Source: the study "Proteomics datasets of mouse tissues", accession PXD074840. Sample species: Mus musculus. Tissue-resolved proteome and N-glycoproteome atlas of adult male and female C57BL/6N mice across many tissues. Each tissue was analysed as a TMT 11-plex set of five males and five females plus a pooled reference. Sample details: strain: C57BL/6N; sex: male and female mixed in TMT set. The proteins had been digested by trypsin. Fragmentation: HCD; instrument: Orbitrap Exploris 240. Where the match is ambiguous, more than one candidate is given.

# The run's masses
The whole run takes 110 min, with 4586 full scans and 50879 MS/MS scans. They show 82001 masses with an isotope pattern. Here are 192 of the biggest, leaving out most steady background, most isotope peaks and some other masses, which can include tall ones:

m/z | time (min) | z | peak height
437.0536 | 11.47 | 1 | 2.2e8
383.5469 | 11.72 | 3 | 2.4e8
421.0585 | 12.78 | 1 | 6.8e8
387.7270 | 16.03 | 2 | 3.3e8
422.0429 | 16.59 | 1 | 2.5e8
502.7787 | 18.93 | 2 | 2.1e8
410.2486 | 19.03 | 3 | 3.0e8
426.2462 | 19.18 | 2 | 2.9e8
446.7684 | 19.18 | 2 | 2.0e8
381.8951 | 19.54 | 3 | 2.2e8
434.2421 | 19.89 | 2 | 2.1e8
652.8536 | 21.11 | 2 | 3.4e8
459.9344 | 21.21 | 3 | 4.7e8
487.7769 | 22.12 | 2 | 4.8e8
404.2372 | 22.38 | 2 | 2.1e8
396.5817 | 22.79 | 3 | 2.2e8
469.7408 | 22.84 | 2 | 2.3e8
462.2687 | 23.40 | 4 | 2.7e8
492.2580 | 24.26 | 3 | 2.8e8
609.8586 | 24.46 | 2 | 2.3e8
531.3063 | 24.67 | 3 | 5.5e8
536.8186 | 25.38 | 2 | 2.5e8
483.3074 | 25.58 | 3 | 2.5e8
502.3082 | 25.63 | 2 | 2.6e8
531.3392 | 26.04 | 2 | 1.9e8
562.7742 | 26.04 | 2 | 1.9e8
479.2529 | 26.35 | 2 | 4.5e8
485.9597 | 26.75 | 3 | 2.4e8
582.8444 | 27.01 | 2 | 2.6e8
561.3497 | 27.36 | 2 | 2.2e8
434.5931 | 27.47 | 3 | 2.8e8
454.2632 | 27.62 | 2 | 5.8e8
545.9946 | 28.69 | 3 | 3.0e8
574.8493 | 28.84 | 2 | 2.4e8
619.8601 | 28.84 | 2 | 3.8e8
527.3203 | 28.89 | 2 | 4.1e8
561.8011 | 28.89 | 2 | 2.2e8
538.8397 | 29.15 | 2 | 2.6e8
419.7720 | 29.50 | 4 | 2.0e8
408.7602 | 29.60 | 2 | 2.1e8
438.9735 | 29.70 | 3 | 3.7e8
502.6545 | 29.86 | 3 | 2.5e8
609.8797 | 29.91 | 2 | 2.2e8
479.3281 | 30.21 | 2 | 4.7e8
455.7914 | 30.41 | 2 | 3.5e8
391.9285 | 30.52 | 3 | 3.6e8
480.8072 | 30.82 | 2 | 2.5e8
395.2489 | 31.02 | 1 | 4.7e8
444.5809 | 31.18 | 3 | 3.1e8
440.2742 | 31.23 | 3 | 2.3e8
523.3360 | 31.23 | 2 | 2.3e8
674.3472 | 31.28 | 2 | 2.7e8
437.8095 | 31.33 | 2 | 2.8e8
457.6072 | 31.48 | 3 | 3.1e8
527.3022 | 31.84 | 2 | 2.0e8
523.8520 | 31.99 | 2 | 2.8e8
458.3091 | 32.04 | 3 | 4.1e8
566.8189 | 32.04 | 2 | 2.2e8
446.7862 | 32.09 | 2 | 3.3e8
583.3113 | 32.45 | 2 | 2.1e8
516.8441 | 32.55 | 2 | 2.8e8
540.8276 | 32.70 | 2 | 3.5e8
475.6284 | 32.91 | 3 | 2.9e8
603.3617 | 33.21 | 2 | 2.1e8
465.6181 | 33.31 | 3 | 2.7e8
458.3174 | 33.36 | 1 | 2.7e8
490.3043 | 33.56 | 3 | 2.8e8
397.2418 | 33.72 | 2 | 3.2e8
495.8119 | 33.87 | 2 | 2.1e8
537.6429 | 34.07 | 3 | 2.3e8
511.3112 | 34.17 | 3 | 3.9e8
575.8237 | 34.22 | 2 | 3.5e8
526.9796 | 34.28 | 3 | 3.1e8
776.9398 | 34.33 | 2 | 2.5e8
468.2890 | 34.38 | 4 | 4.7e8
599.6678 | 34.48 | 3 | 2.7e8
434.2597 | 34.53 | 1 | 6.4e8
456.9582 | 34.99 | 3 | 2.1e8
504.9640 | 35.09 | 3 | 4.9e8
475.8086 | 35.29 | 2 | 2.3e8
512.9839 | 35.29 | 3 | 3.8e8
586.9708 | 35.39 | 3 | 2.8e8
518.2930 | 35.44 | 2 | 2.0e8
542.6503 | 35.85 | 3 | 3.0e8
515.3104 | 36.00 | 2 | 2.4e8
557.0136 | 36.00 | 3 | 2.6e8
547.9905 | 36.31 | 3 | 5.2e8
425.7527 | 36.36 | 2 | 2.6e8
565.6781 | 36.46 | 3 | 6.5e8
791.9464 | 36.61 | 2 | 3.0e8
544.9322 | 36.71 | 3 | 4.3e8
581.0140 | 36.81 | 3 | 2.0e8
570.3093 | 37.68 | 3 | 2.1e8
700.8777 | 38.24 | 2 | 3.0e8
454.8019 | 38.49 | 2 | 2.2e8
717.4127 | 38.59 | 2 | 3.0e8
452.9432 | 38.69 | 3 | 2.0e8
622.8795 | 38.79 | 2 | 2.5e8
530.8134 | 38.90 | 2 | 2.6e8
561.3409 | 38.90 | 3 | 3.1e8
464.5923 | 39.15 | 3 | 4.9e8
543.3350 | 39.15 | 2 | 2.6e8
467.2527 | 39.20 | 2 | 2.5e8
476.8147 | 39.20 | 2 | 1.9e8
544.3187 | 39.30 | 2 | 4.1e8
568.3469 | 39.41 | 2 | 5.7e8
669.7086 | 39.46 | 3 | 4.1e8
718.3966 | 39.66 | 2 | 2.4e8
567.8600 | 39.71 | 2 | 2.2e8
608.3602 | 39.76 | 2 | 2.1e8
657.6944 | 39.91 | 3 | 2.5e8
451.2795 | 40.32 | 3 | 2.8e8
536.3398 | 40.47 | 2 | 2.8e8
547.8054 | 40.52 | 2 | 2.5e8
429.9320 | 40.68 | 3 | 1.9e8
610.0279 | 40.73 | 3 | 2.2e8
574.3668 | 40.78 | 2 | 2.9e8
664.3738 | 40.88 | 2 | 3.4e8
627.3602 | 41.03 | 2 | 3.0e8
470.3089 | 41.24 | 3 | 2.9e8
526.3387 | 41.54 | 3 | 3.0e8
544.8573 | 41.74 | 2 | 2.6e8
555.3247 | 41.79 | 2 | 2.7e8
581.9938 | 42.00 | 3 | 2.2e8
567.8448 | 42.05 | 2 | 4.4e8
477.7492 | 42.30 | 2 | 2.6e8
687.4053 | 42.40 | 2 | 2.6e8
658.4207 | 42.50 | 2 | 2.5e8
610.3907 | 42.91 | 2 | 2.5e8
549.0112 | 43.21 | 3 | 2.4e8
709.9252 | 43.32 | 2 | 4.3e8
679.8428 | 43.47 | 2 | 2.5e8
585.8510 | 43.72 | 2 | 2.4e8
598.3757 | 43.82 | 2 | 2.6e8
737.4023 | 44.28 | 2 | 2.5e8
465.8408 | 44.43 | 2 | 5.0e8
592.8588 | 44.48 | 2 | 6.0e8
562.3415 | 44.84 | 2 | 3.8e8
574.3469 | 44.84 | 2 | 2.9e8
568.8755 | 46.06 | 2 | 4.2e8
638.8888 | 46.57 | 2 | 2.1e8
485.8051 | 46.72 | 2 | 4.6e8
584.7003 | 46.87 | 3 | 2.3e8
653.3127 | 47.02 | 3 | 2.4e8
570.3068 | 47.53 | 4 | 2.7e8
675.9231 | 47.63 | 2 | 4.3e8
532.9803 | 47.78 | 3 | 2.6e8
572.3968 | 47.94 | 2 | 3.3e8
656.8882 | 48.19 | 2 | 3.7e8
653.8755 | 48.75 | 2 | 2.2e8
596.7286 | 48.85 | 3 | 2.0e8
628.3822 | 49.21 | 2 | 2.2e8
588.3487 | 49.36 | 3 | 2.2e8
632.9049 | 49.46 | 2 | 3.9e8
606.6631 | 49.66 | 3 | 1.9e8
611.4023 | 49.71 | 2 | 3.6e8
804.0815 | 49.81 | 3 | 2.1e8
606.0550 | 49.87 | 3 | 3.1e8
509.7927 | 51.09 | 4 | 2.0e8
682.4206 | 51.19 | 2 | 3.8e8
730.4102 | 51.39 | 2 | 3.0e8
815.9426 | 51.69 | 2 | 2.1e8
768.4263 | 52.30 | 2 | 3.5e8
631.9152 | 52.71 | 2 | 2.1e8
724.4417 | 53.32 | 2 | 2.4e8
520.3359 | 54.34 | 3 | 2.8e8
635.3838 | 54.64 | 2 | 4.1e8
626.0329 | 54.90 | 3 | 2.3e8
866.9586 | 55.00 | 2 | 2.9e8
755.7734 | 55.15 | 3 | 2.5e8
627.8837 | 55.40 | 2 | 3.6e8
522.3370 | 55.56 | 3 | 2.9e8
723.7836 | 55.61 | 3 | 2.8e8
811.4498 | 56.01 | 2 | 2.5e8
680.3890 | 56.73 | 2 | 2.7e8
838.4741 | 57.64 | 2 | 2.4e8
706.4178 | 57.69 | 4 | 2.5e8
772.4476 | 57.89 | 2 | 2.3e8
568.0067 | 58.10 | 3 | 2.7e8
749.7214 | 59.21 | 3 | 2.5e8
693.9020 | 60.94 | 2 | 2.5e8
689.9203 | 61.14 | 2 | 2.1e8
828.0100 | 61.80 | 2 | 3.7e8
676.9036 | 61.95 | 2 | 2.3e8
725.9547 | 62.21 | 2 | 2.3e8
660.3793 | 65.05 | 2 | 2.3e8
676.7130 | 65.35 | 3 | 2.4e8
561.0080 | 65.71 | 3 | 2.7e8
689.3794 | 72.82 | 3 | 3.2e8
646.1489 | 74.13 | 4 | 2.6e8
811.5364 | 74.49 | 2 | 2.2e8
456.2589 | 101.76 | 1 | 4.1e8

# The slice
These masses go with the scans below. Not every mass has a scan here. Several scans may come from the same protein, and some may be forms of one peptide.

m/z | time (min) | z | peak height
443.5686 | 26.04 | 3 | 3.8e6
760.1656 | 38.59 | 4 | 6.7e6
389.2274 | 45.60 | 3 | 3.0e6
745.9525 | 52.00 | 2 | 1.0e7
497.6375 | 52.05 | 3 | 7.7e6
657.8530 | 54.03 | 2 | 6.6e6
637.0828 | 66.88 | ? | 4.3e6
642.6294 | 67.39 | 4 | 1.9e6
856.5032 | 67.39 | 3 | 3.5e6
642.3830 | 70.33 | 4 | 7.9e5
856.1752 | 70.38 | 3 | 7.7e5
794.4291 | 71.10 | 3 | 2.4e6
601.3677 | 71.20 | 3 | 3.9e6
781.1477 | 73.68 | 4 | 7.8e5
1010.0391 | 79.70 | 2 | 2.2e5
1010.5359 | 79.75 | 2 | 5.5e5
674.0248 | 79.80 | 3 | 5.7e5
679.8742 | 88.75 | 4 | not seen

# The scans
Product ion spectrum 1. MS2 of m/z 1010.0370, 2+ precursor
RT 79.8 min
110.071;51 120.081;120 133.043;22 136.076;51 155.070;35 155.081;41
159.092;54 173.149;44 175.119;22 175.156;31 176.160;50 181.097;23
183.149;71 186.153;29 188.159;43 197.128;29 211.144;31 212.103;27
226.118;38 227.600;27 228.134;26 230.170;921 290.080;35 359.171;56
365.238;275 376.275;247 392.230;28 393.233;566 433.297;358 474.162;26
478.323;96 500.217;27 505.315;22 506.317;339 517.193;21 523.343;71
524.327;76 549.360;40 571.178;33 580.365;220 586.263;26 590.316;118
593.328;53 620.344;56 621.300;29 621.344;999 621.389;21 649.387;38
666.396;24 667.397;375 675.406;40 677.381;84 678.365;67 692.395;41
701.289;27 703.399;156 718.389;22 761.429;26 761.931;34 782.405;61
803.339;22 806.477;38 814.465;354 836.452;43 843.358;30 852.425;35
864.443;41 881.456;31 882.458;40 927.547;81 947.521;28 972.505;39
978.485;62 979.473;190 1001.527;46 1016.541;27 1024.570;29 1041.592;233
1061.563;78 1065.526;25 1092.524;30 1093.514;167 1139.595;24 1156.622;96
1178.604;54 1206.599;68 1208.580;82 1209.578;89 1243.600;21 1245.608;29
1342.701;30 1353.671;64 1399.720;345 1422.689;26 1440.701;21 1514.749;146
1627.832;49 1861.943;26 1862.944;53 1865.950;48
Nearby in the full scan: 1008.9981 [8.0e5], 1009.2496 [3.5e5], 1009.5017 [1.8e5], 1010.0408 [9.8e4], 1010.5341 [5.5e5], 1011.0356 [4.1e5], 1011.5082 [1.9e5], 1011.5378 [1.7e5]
Best candidate: (tmt)-YLNGWDNIFSFGK(tmt)
Posterior probability: 0.99
Alternative assignments: none found
Source protein: Sterol 26-hydroxylase, mitochondrial (Cyp27a1, Q9DBG1)
Annotation:
  376.28 y1
  433.30 y2
  580.37 y3
  667.40 y4
  814.47 y5
  927.55 y6
  1041.59 y7
  1156.62 y8
  1342.70 y9
  1399.72 y10
  393.23 b1
  506.32 b2
  677.38 b4
  978.49 b6
  1092.52 b7
  649.39 y4-H2O
  1024.57 y7-NH3
  1139.60 y8-NH3
  1422.69 b10-NH3
  365.24 a1
  478.32 a2
  1001.53 prec-NH3++
  228.13 internal LN
  120.08 imm(F)
  136.08 imm(Y)
  159.09 imm(W)
  230.17 cleaved tag

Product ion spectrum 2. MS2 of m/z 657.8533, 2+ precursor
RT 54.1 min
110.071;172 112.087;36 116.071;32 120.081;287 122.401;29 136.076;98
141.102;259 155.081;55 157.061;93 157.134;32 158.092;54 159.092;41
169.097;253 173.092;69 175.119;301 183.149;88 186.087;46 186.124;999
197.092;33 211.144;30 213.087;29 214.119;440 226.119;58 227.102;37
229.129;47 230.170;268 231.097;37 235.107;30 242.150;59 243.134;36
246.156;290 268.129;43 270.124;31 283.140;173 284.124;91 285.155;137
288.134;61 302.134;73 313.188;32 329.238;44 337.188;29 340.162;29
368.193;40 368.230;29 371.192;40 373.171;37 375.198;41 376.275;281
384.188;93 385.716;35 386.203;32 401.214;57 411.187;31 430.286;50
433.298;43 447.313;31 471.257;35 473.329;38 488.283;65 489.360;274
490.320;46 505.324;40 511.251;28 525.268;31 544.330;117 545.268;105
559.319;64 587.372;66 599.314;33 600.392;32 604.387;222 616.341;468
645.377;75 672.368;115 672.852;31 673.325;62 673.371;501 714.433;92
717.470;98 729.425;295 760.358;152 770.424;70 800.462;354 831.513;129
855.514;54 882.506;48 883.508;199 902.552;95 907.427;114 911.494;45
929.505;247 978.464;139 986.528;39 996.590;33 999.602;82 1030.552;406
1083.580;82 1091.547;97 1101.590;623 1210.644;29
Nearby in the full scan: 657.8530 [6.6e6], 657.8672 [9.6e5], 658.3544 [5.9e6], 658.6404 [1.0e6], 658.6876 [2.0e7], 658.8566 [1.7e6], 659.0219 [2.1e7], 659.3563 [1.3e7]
Best candidate: unidentified
Several fragments fit a peptide of similar m/z: (tmt)-VTNEPILAFSQGSPER (3+, m/z 658.69): y1 175.12, y3 401.21, b2 430.29, b3 544.33, y5 545.27, y6 673.33, b4 673.37, y7 760.36, b5 770.42, b6 883.51, y8 907.43, y9 978.46, b7 996.59, y10 1091.55

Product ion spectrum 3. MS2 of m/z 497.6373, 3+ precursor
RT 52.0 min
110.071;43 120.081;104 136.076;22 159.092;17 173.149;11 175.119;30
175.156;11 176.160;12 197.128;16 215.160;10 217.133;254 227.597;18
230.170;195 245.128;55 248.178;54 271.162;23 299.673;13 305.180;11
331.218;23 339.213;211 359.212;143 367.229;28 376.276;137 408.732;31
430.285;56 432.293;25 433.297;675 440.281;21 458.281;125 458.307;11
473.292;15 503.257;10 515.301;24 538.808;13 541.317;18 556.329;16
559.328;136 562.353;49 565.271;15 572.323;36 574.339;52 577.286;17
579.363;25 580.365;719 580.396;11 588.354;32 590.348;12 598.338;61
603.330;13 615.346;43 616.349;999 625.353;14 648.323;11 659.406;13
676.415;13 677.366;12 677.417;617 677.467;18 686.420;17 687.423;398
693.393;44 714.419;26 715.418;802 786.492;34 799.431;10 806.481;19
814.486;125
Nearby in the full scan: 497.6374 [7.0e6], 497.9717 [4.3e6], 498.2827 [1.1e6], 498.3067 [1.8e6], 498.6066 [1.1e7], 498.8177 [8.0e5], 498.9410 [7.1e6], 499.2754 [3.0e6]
Best candidate: (tmt)-EVTGVVPFGK(tmt)
Posterior probability: 0.99
Alternative assignments: none found
Source protein: Sterol 26-hydroxylase, mitochondrial (Cyp27a1, Q9DBG1)
Annotation:
  376.28 y1
  433.30 y2
  580.37 y3
  677.42 y4
  339.21 y4++
  359.21 b1
  458.28 b2
  559.33 b3
  616.35 b4
  715.42 b5
  814.49 b6
  562.35 y3-H2O
  659.41 y4-H2O
  541.32 b3-H2O
  598.34 b4-H2O
  331.22 a1
  430.29 a2
  588.35 a4
  687.42 a5
  786.49 a6
  197.13 internal VP
  217.13 internal PF-CO
  245.13 internal PF
  120.08 imm(F)
  230.17 cleaved tag

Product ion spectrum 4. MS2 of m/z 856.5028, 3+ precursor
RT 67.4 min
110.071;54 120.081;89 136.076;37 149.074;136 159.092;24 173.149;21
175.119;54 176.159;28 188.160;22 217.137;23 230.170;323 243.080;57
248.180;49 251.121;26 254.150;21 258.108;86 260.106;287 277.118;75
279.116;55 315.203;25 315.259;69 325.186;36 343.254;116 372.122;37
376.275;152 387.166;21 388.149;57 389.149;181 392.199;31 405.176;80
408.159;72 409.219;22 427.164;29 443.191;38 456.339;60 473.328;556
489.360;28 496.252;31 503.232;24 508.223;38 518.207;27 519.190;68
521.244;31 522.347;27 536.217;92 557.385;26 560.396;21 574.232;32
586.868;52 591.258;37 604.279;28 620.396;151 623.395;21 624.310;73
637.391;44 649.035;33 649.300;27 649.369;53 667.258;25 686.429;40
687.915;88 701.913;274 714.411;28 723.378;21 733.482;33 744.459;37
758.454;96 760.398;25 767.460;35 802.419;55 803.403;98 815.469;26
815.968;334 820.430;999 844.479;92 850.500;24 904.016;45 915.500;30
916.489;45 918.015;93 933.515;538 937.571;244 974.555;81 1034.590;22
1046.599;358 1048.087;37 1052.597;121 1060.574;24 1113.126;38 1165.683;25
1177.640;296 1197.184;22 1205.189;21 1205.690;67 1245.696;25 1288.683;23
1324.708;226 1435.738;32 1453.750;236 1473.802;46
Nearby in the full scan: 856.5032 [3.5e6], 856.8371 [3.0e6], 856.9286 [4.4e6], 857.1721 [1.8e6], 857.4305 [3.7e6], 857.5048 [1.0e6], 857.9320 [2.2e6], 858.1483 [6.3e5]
Best candidate: (tmt)-IITEK(tmt)ETEIN(deam)GFLFPK(tmt)
Posterior probability: 0.99
Alternative assignments: none found
Source protein: Sterol 26-hydroxylase, mitochondrial (Cyp27a1, Q9DBG1)
Annotation:
  376.28 y1
  473.33 y2
  620.40 y3
  733.48 y4
  937.57 y6
  1052.60 y7
  1165.68 y8
  1113.13 y15++
  343.25 b1
  456.34 b2
  557.39 b3
  686.43 b4
  522.35 b5++
  586.87 b6++
  637.39 b7++
  701.91 b8++
  758.45 b9++
  815.97 b10++
  844.48 b11++
  918.02 b12++
  974.56 b13++
  1048.09 b14++
  315.26 a1
  850.50 prec-H2O+++
  120.08 imm(F)
  230.17 cleaved tag

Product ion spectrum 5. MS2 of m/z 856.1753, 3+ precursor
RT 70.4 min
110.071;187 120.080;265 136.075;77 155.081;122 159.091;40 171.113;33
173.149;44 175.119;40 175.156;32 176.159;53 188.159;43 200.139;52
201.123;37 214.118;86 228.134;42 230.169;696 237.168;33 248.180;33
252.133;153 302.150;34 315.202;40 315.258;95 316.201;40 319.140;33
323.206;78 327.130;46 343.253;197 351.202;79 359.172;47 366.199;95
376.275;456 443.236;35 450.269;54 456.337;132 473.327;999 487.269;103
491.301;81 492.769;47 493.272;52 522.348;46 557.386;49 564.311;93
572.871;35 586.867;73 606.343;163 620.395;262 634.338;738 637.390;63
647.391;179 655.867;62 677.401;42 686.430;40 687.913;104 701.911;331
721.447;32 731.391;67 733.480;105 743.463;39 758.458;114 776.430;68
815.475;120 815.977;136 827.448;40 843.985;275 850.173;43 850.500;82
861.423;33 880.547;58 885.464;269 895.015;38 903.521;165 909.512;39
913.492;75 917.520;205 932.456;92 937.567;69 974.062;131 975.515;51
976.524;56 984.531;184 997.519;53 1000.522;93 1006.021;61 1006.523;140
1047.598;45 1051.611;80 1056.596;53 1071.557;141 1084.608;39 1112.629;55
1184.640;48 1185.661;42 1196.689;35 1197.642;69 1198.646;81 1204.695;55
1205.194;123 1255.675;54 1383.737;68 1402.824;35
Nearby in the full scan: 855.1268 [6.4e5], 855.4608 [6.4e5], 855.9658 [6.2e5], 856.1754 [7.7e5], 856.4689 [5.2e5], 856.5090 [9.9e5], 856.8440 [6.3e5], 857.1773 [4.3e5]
Against scan 4, the neutral mass is about 0.98 Da lighter. Shared peaks include that scan's b7++, b8++, b9++, y1, y2, y3, y4 and y6. Moved by the same mass, divided by the ion's charge: scan 4's b10++ to 815.48, b11++ to 843.99, b12++ to 917.52, b13++ to 974.06, b14++ to 1047.60.
Best candidate: (tmt)-IITEK(tmt)ETEINGFLFPK(tmt)
Posterior probability: 0.99
Alternative assignments: none found
Source protein: Sterol 26-hydroxylase, mitochondrial (Cyp27a1, Q9DBG1)
Annotation:
  376.28 y1
  473.33 y2
  237.17 y2++
  620.40 y3
  733.48 y4
  880.55 y5
  937.57 y6
  1051.61 y7
  1112.63 y15++
  343.25 b1
  456.34 b2
  557.39 b3
  686.43 b4
  522.35 b5++
  586.87 b6++
  637.39 b7++
  1402.82 b8
  701.91 b8++
  758.46 b9++
  815.48 b10++
  843.99 b11++
  917.52 b12++
  974.06 b13++
  1047.60 b14++
  315.26 a1
  850.17 prec-H2O+++
  850.50 prec-NH3+++
  200.14 internal IN-CO
  228.13 internal IN
  319.14 internal NGF
  120.08 imm(F)
  230.17 cleaved tag
  815.98 b10++ iso1

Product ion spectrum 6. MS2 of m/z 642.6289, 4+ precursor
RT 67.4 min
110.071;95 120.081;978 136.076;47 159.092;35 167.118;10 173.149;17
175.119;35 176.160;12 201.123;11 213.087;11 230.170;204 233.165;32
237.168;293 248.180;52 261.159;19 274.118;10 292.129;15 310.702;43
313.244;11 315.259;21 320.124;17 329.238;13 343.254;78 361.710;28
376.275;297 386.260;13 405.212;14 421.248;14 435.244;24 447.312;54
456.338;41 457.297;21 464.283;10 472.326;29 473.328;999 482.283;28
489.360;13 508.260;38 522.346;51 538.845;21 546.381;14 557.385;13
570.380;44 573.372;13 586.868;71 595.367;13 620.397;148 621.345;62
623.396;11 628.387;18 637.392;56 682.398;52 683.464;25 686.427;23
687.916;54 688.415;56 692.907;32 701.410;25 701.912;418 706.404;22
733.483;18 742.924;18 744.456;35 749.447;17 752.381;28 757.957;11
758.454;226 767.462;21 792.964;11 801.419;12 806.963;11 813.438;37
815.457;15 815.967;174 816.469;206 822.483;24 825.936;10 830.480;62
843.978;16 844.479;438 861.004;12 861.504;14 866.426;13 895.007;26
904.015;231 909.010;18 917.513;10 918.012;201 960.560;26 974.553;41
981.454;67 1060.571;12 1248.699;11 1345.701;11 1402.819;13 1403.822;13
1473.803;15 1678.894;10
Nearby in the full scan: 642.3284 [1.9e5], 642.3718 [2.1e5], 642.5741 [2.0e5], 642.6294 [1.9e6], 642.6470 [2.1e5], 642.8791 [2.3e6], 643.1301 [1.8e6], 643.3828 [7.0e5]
Same neutral mass as scan 4, in a different charge state and at about the same time. Recurring here: scan 4's b10++, b11++, b12++, b13++, y1, y2, y3 and y4.
Best candidate: (tmt)-IITEK(tmt)ETEIN(deam)GFLFPK(tmt)
Posterior probability: 0.98
Alternative assignments: none found
Source protein: Sterol 26-hydroxylase, mitochondrial (Cyp27a1, Q9DBG1)
Annotation:
  376.28 y1
  473.33 y2
  237.17 y2++
  620.40 y3
  310.70 y3++
  733.48 y4
  343.25 b1
  456.34 b2
  557.39 b3
  686.43 b4
  522.35 b5++
  586.87 b6++
  637.39 b7++
  1402.82 b8
  701.91 b8++
  758.45 b9++
  815.97 b10++
  844.48 b11++
  918.01 b12++
  974.55 b13++
  628.39 b7-H2O++
  692.91 b8-H2O++
  749.45 b9-H2O++
  806.96 b10-H2O++
  909.01 b12-H2O++
  315.26 a1
  233.17 internal FL-CO
  261.16 internal FL
  320.12 internal N(deam)GF
  120.08 imm(F)
  230.17 cleaved tag
  816.47 b10++ iso1
  1403.82 b8 iso1

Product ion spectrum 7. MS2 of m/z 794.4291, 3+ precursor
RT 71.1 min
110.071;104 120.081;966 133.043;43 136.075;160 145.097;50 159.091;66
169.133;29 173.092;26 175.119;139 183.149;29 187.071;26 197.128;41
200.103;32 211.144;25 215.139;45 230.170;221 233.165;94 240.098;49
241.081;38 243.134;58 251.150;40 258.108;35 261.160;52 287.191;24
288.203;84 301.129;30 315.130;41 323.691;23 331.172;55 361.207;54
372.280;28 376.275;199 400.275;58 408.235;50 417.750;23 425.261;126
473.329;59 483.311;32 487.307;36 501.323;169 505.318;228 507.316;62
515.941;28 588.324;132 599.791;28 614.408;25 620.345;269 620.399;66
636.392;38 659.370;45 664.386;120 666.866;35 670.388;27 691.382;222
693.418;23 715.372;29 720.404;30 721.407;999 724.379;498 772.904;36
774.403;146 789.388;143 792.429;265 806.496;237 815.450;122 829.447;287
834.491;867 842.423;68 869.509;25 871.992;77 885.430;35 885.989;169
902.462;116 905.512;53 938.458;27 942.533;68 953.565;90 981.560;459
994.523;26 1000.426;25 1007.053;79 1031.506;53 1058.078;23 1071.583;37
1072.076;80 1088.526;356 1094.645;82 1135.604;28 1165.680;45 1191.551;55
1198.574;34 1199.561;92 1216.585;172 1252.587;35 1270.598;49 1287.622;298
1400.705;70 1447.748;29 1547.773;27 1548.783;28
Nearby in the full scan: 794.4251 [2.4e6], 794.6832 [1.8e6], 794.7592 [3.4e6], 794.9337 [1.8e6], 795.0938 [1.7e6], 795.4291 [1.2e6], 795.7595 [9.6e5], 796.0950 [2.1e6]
Best candidate: (tmt)-GLTYGIFIAQGEQWYHLR
Posterior probability: 0.90
Alternative assignments: none found
Source protein: Sterol 26-hydroxylase, mitochondrial (Cyp27a1, Q9DBG1)
Annotation:
  175.12 y1
  288.20 y2
  425.26 y3
  588.32 y4
  774.40 y5
  902.46 y6
  1031.51 y7
  1088.53 y8
  1216.59 y9
  1287.62 y10
  1400.71 y11
  1547.77 y12
  287.19 b1
  400.28 b2
  501.32 b3
  664.39 b4
  721.41 b5
  834.49 b6
  981.56 b7
  1094.65 b8
  1165.68 b9
  408.24 y3-NH3
  885.43 y6-NH3
  1198.57 y9-H2O
  1199.56 y9-NH3
  599.79 y9-H2O++
  1270.60 y10-NH3
  483.31 b3-H2O
  372.28 a2
  473.33 a3
  636.39 a4
  806.50 a6
  953.57 a7
  187.07 internal GE
  197.13 internal LT-H2O
  200.10 internal AQ
  215.14 internal LT
  233.17 internal IF-CO
  240.10 internal EQ-H2O
  251.15 internal HL
  258.11 internal EQ
  261.16 internal IF
  301.13 internal YH
  315.13 internal QGE
  110.07 imm(H)
  120.08 imm(F)
  136.08 imm(Y)
  159.09 imm(W)
  230.17 cleaved tag
  1548.78 y12 iso1

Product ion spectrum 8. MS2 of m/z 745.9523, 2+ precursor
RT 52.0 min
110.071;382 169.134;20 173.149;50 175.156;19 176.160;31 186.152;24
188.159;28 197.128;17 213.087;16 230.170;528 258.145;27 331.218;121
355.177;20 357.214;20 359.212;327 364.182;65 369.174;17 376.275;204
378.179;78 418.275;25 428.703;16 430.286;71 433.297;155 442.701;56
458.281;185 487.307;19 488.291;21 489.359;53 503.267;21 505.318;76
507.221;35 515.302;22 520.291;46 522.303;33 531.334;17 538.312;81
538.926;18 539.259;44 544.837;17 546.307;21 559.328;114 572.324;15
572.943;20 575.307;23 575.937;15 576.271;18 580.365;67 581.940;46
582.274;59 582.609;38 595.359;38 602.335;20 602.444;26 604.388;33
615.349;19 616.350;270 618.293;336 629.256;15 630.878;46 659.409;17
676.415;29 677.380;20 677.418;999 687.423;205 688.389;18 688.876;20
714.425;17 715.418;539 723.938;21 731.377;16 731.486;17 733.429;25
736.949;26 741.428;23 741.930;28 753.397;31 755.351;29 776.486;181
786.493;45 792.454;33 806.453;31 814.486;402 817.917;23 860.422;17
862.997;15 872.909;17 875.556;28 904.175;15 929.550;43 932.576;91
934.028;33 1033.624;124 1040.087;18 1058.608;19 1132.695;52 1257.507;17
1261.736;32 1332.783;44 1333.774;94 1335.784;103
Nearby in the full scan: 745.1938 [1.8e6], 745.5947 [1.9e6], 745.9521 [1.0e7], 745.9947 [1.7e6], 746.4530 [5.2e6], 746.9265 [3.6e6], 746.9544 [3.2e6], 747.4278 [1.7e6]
The same neutral mass as scan 3, in a different charge state and at about the same time. Shared peaks include scan 3's b3, b4, b5, b6, y1, y2, y3 and y4.
Best candidate: (tmt)-EVTGVVPFGK(tmt)
Posterior probability: 0.99
Alternative assignments: none found
Source protein: Sterol 26-hydroxylase, mitochondrial (Cyp27a1, Q9DBG1)
Annotation:
  376.28 y1
  433.30 y2
  580.37 y3
  677.42 y4
  776.49 y5
  875.56 y6
  932.58 y7
  1033.62 y8
  1132.70 y9
  359.21 b1
  458.28 b2
  559.33 b3
  616.35 b4
  715.42 b5
  814.49 b6
  1058.61 b8
  659.41 y4-H2O
  331.22 a1
  430.29 a2
  531.33 a3
  687.42 a5
  786.49 a6
  736.95 prec-H2O++
  169.13 internal VP-CO
  197.13 internal VP
  258.15 internal VTG
  357.21 internal VTGV
  230.17 cleaved tag
Another precursor seems to contribute: (tmt)-ESGDHEEEDK(tmt)EIAALEGERPLPVEVEK(tmt) (5+, m/z 745.19): b3 503.27, y2 505.32, y3 604.39, b4 618.29, y4 733.43, b5 755.35, y6 929.55, b9 1257.51

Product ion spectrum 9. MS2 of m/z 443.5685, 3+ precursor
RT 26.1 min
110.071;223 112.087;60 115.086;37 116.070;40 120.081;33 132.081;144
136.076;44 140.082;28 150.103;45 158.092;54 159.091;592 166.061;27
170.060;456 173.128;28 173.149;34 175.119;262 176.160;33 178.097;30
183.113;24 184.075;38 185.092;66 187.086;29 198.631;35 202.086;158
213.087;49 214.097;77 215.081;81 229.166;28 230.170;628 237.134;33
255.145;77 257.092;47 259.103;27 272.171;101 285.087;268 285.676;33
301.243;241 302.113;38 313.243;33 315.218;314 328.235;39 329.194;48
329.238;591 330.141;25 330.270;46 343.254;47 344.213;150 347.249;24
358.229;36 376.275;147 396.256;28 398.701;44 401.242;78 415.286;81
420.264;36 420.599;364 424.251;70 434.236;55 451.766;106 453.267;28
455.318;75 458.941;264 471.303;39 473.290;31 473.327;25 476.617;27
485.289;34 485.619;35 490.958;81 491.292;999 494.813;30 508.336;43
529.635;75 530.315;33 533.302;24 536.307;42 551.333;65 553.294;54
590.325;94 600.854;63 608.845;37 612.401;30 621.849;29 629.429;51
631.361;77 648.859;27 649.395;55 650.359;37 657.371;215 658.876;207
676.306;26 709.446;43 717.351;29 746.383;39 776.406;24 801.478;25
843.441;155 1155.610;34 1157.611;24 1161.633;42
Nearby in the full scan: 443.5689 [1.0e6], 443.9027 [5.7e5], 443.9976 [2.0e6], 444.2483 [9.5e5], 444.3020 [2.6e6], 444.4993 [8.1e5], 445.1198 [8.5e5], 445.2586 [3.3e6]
Best candidate: (tmt)-GHEWGVTTGR
Posterior probability: 0.99
Alternative assignments: none found
Source protein: Adenylosuccinate synthetase isozyme 1 (Adss1, P28650)
Annotation:
  175.12 y1
  434.24 y4
  533.30 y5
  590.33 y6
  776.41 y7
  424.25 b2
  553.29 b3
  398.70 b5++
  158.09 y1-NH3
  396.26 a2
  110.07 imm(H)
  112.09 imm(R-NH3)
  159.09 imm(W)
  230.17 cleaved tag

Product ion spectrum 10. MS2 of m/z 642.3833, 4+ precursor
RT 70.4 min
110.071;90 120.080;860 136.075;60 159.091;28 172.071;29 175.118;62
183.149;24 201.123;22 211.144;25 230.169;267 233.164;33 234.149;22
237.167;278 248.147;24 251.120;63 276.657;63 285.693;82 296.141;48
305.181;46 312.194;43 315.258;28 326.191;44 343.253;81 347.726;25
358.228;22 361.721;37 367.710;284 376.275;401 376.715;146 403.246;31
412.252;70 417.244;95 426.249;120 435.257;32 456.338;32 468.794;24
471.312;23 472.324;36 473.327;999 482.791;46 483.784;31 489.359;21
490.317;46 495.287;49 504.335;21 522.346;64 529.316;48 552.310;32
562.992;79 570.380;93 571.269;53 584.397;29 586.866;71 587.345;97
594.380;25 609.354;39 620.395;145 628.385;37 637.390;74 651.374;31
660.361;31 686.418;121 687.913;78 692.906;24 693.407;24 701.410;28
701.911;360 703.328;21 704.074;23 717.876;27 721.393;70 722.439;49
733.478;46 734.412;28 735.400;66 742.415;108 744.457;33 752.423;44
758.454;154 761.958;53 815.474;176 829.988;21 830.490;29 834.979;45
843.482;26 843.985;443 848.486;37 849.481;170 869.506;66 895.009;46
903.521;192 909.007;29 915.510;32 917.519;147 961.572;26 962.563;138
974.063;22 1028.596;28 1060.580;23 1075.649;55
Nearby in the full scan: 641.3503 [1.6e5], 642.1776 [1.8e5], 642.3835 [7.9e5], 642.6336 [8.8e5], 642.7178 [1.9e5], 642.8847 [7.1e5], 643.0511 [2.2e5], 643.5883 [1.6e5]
Same neutral mass as scan 5, in a different charge state and at about the same time. The peaks in common include that scan's b11++, b12++, b13++, y1, y2, y2++, y3 and y4.
Best candidate: (tmt)-IITEK(tmt)ETEINGFLFPK(tmt)
Posterior probability: 0.99
Alternative assignments: none found
Source protein: Sterol 26-hydroxylase, mitochondrial (Cyp27a1, Q9DBG1)
Annotation:
  376.28 y1
  473.33 y2
  237.17 y2++
  620.40 y3
  733.48 y4
  343.25 b1
  456.34 b2
  522.35 b5++
  586.87 b6++
  637.39 b7++
  701.91 b8++
  758.45 b9++
  815.47 b10++
  843.99 b11++
  917.52 b12++
  974.06 b13++
  628.39 b7-H2O++
  692.91 b8-H2O++
  834.98 b11-H2O++
  909.01 b12-NH3++
  315.26 a1
  172.07 internal NG
  120.08 imm(F)
  230.17 cleaved tag
  693.41 b8-H2O++ iso1
Another precursor seems to contribute: (tmt)-IHELFPLLNMNK(tmt) (3+, m/z 643.05): y2 490.32, b3 609.35, b4 722.44, y4 735.40, y5 848.49, b5 869.51, y6 961.57

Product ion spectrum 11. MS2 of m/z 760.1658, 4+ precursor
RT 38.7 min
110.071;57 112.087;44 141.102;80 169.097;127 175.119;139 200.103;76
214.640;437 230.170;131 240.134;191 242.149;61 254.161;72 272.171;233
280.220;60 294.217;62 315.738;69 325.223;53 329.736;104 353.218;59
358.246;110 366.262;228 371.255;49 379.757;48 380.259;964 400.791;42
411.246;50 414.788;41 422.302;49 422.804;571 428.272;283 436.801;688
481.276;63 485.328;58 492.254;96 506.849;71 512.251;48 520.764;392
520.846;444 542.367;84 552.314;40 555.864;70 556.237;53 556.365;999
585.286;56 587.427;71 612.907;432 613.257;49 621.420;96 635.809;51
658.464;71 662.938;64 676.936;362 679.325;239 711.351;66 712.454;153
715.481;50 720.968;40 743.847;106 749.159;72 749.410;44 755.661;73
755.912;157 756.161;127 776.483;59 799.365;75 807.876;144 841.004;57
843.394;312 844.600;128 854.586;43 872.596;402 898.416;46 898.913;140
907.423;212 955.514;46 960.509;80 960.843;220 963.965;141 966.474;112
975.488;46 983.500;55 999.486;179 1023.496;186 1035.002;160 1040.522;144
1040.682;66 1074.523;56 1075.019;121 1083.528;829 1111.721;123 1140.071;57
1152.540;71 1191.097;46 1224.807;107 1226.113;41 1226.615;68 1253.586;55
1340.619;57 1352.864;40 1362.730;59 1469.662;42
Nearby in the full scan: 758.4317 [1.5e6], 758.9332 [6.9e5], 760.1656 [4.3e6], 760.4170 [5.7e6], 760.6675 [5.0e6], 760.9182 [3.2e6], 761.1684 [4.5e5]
Best candidate: (tmt)-K(tmt)ATIPAALQAQESTEGPGTGQDRPR
Posterior probability: 0.99
Alternative assignments: none found
Source protein: Sterol 26-hydroxylase, mitochondrial (Cyp27a1, Q9DBG1)
Annotation:
  175.12 y1
  272.17 y2
  428.27 y3
  214.64 y3++
  983.50 y9
  492.25 y9++
  1040.52 y10
  520.76 y10++
  585.29 y11++
  635.81 y12++
  679.33 y13++
  743.85 y14++
  807.88 y15++
  843.39 y16++
  907.42 y17++
  963.97 y18++
  999.49 y19++
  1035.00 y20++
  1083.53 y21++
  1140.07 y22++
  1226.11 y24++
  587.43 b1
  294.22 b1++
  658.46 b2
  329.74 b2++
  380.26 b3++
  872.60 b4
  436.80 b4++
  485.33 b5++
  1040.68 b6
  520.85 b6++
  1111.72 b7
  556.37 b7++
  1224.81 b8
  612.91 b8++
  1352.86 b9
  676.94 b9++
  712.45 b10++
  776.48 b11++
  841.00 b12++
  254.16 y2-H2O
  411.25 y3-NH3
  711.35 y6-NH3
  966.47 y9-NH3
  1023.50 y10-NH3
  512.25 y10-NH3++
  1152.54 y11-NH3
  1253.59 y12-NH3
  1340.62 y13-NH3
  1469.66 y14-NH3
  799.37 y15-NH3++
  898.42 y17-H2O++
  898.91 y17-NH3++
  1074.52 y21-H2O++
  1075.02 y21-NH3++
  371.26 b3-H2O++
  854.59 b4-H2O
  844.60 a4
  755.66 prec-H2O++++
  755.91 prec-NH3++++
  141.10 internal PA-CO
  169.10 internal PA
  200.10 internal QA
  240.13 internal PAA
  242.15 internal LQ
  353.22 internal IPAA
  481.28 internal PAALQ
  552.31 internal PAALQA
  556.24 internal PGTGQD
  112.09 imm(R-NH3)
  230.17 cleaved tag
  756.16 prec-NH3++++ iso1
  1226.62 y24++ iso1

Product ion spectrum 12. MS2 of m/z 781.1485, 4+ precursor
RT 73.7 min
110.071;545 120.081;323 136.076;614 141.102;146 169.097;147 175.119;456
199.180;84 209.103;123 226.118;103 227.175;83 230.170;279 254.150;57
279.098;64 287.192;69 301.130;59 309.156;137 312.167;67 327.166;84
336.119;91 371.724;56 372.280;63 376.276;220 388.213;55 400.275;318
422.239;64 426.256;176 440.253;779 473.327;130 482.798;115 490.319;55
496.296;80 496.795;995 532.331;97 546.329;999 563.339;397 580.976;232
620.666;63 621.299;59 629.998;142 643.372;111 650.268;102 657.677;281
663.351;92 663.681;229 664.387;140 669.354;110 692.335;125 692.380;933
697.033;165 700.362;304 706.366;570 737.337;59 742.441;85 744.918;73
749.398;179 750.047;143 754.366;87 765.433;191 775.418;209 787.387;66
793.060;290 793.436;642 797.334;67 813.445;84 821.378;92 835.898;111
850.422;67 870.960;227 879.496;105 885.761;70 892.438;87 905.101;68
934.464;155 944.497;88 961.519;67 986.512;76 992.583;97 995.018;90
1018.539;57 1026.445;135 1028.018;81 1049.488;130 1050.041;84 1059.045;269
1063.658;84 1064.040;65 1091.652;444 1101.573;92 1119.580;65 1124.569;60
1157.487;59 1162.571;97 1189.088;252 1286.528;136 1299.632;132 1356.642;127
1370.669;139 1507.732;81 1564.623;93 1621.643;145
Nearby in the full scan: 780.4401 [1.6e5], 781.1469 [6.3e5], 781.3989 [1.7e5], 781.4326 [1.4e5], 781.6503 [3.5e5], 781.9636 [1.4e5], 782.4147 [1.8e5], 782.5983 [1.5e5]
Best candidate: (tmt)-GLREGLHYTEVC(cam)GYDIASPNAGPLFR
Posterior probability: 0.55
Alternative assignments: (tmt)-GLREGHLYTEVC(cam)GYDIASPNAGPLFR [0.05]
Two adjacent residues could be the other way round.
Source protein: Tripeptidyl-peptidase 2 (Tpp2, Q64514), if the peptide is right
Annotation, taking the likeliest candidate:
  175.12 y1
  287.19 b1
  400.28 b2
  742.44 b5
  371.72 b5++
  992.58 b7
  496.80 b7++
  372.28 a2
  226.12 internal AGP
  336.12 internal GYD
  110.07 imm(H)
  120.08 imm(F)
  136.08 imm(Y)
  230.17 cleaved tag

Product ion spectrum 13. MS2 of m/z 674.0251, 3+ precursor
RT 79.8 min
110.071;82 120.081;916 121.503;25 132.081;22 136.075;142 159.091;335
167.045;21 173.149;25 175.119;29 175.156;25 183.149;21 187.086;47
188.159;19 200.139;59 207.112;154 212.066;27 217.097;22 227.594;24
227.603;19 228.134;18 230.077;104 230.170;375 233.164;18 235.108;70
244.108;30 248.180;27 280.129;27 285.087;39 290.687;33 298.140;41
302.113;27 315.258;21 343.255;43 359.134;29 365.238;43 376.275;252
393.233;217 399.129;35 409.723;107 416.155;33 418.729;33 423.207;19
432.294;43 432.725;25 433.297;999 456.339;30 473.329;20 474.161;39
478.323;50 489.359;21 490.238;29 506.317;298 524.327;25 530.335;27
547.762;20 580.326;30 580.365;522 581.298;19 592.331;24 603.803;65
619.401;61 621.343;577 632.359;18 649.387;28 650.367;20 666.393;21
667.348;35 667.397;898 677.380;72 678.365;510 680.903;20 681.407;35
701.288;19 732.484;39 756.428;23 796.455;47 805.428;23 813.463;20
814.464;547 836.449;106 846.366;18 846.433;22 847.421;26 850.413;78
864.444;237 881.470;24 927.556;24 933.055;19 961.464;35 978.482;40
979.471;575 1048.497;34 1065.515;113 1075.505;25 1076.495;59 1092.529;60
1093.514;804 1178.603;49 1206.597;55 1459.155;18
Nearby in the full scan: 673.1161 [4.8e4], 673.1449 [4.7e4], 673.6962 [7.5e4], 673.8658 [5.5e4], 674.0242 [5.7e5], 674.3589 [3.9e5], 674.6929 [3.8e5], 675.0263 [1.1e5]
Relative to scan 1, the neutral mass is about 0.99 Da heavier. Recurring here: scan 1's b1, b2, y1, y2, y3, y4, y5 and y6. Shifted by that mass: that scan's b4 to 678.37, b6 to 979.47, b7 to 1093.51.
Best candidate: (tmt)-YLN(deam)GWDNIFSFGK(tmt)
Posterior probability: 0.99
Alternative assignments: none found
Source protein: Sterol 26-hydroxylase, mitochondrial (Cyp27a1, Q9DBG1)
Annotation:
  376.28 y1
  433.30 y2
  580.37 y3
  290.69 y3++
  667.40 y4
  814.46 y5
  927.56 y6
  393.23 b1
  506.32 b2
  621.34 b3
  678.37 b4
  864.44 b5
  979.47 b6
  1093.51 b7
  1206.60 b8
  649.39 y4-H2O
  650.37 y4-NH3
  796.46 y5-H2O
  846.43 b5-H2O
  847.42 b5-NH3
  961.46 b6-H2O
  1075.51 b7-H2O
  1076.50 b7-NH3
  365.24 a1
  478.32 a2
  836.45 a5
  1065.52 a7
  1178.60 a8
  200.14 internal NI-CO
  207.11 internal FS-CO
  217.10 internal FS-H2O
  228.13 internal NI
  230.08 internal DN
  235.11 internal FS
  244.11 internal GW
  302.11 internal WD
  359.13 internal N(deam)GW
  416.16 internal WDN
  474.16 internal N(deam)GWD
  120.08 imm(F)
  136.08 imm(Y)
  159.09 imm(W)
  230.17 cleaved tag

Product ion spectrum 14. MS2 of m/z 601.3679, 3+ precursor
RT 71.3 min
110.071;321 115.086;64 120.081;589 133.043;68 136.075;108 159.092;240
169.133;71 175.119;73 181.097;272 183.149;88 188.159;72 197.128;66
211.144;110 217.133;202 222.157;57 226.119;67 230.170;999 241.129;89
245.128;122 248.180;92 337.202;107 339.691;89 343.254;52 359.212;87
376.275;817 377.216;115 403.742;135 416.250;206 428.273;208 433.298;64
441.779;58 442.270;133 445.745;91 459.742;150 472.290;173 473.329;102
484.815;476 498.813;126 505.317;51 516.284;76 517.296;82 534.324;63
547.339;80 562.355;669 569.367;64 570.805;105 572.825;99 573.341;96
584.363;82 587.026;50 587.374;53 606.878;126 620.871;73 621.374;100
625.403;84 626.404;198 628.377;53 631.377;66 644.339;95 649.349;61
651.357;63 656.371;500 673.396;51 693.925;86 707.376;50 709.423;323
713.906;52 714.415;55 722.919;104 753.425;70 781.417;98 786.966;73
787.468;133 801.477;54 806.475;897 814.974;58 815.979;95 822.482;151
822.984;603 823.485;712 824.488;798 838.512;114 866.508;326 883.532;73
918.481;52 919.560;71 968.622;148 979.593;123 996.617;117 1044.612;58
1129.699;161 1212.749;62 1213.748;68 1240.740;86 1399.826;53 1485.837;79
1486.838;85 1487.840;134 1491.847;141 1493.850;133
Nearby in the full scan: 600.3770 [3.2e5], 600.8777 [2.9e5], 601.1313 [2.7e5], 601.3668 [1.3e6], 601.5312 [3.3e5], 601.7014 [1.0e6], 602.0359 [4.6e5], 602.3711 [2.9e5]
Best candidate: (tmt)-WTRPLLPFWK(tmt)
Posterior probability: 0.99
Alternative assignments: none found
Source protein: Sterol 26-hydroxylase, mitochondrial (Cyp27a1, Q9DBG1)
Annotation:
  376.28 y1
  562.36 y2
  709.42 y3
  806.48 y4
  403.74 y4++
  919.56 y5
  1129.70 y7
  693.93 y9++
  416.25 b1
  517.30 b2
  673.40 b3
  337.20 b3++
  883.53 b5
  442.27 b5++
  996.62 b6
  498.81 b6++
  547.34 b7++
  1240.74 b8
  620.87 b8++
  713.91 b9++
  656.37 b3-NH3
  753.43 b4-NH3
  377.22 b4-NH3++
  866.51 b5-NH3
  979.59 b6-NH3
  968.62 a6
  1212.75 a8
  120.08 imm(F)
  159.09 imm(W)
  230.17 cleaved tag
  621.37 b8++ iso1
  714.42 b9++ iso1
  1213.75 a8 iso1

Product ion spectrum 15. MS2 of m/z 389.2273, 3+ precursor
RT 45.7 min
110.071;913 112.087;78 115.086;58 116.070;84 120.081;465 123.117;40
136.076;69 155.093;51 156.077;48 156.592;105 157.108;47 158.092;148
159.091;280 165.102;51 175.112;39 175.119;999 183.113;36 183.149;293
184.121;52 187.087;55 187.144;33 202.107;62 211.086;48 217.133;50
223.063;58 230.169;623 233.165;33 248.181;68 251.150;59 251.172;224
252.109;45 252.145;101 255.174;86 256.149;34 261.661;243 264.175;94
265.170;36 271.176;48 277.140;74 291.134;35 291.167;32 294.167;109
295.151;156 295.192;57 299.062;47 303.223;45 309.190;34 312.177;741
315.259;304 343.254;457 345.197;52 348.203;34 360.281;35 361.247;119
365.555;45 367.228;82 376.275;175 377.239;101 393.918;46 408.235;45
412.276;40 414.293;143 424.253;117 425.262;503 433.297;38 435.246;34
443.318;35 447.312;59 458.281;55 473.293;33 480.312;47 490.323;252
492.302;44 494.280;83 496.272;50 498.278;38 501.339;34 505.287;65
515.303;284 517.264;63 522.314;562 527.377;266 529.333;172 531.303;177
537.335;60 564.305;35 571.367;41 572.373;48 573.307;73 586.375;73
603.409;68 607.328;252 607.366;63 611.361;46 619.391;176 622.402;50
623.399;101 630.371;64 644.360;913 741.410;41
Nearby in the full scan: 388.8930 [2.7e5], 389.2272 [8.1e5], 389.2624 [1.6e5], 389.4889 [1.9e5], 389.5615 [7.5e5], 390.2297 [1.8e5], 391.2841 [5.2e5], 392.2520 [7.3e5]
Best candidate: (tmt)-IWDPIHR
Posterior probability: 0.99
Alternative assignments: none found
Source protein: Tripeptidyl-peptidase 2 (Tpp2, Q64514)
Annotation:
  175.12 y1
  312.18 y2
  156.59 y2++
  425.26 y3
  522.31 y4
  261.66 y4++
  343.25 b1
  529.33 b2
  644.36 b3
  741.41 b4
  157.11 y1-H2O
  158.09 y1-NH3
  294.17 y2-H2O
  295.15 y2-NH3
  408.24 y3-NH3
  505.29 y4-NH3
  315.26 a1
  501.34 a2
  251.15 internal IH
  348.20 internal PIH
  110.07 imm(H)
  112.09 imm(R-NH3)
  159.09 imm(W)
  230.17 cleaved tag

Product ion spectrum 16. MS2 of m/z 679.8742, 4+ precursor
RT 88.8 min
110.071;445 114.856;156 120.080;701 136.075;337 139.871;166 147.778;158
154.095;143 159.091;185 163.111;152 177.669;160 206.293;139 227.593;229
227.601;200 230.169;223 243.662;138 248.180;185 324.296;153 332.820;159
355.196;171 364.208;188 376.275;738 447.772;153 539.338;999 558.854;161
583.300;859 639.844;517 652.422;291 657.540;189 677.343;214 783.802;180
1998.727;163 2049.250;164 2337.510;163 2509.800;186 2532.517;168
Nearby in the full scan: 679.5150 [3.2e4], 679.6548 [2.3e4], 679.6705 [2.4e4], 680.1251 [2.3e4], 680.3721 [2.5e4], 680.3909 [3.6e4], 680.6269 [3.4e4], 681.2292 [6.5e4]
Best candidate: (tmt)-NFHVFYQLLSGASEELLYK(tmt)
Posterior probability: 0.90
Alternative assignments: none found
Source protein: Unconventional myosin-Ib (Myo1b, P46735)
Annotation:
  376.28 y1
  539.34 y2
  652.42 y3
  364.21 b4++
  583.30 b7++
  639.84 b8++
  110.07 imm(H)
  120.08 imm(F)
  136.08 imm(Y)
  230.17 cleaved tag

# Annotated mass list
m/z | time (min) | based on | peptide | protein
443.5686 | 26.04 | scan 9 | (tmt)-GHEWGVTTGR | Adss1
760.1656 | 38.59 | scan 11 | (tmt)-K(tmt)ATIPAALQAQESTEGPGTGQDRPR | Cyp27a1
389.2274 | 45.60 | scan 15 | (tmt)-IWDPIHR | Tpp2
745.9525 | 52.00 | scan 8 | (tmt)-EVTGVVPFGK(tmt) | Cyp27a1
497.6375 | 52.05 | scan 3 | (tmt)-EVTGVVPFGK(tmt) | Cyp27a1
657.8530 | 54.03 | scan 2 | no label | -
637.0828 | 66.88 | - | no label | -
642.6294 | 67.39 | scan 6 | (tmt)-IITEK(tmt)ETEIN(deam)GFLFPK(tmt) | Cyp27a1
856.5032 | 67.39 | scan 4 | (tmt)-IITEK(tmt)ETEIN(deam)GFLFPK(tmt) | Cyp27a1
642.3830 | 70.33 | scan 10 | (tmt)-IITEK(tmt)ETEINGFLFPK(tmt) | Cyp27a1
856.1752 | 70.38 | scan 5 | (tmt)-IITEK(tmt)ETEINGFLFPK(tmt) | Cyp27a1
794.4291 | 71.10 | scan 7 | (tmt)-GLTYGIFIAQGEQWYHLR | Cyp27a1
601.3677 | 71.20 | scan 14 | (tmt)-WTRPLLPFWK(tmt) | Cyp27a1
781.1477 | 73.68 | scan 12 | (tmt)-GLREGLHYTEVC(cam)GYDIASPNAGPLFR (uncertain) | Tpp2, if the peptide is right
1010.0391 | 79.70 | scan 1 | (tmt)-YLNGWDNIFSFGK(tmt) | Cyp27a1
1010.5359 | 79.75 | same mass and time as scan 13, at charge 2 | (tmt)-YLN(deam)GWDNIFSFGK(tmt) | Cyp27a1
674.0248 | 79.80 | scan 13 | (tmt)-YLN(deam)GWDNIFSFGK(tmt) | Cyp27a1
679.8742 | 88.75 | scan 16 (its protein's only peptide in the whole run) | (tmt)-NFHVFYQLLSGASEELLYK(tmt) | Myo1b (rests on one peptide)

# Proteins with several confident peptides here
- Scans 1, 3, 4, 5, 6, 7, 8, 10, 11, 13 and 14: 6 peptides of Sterol 26-hydroxylase, mitochondrial (Cyp27a1, Q9DBG1). These scans cover residues 31-55, 143-160, 262-271, 273-285, 366-375 and 408-423 of its 533 residues.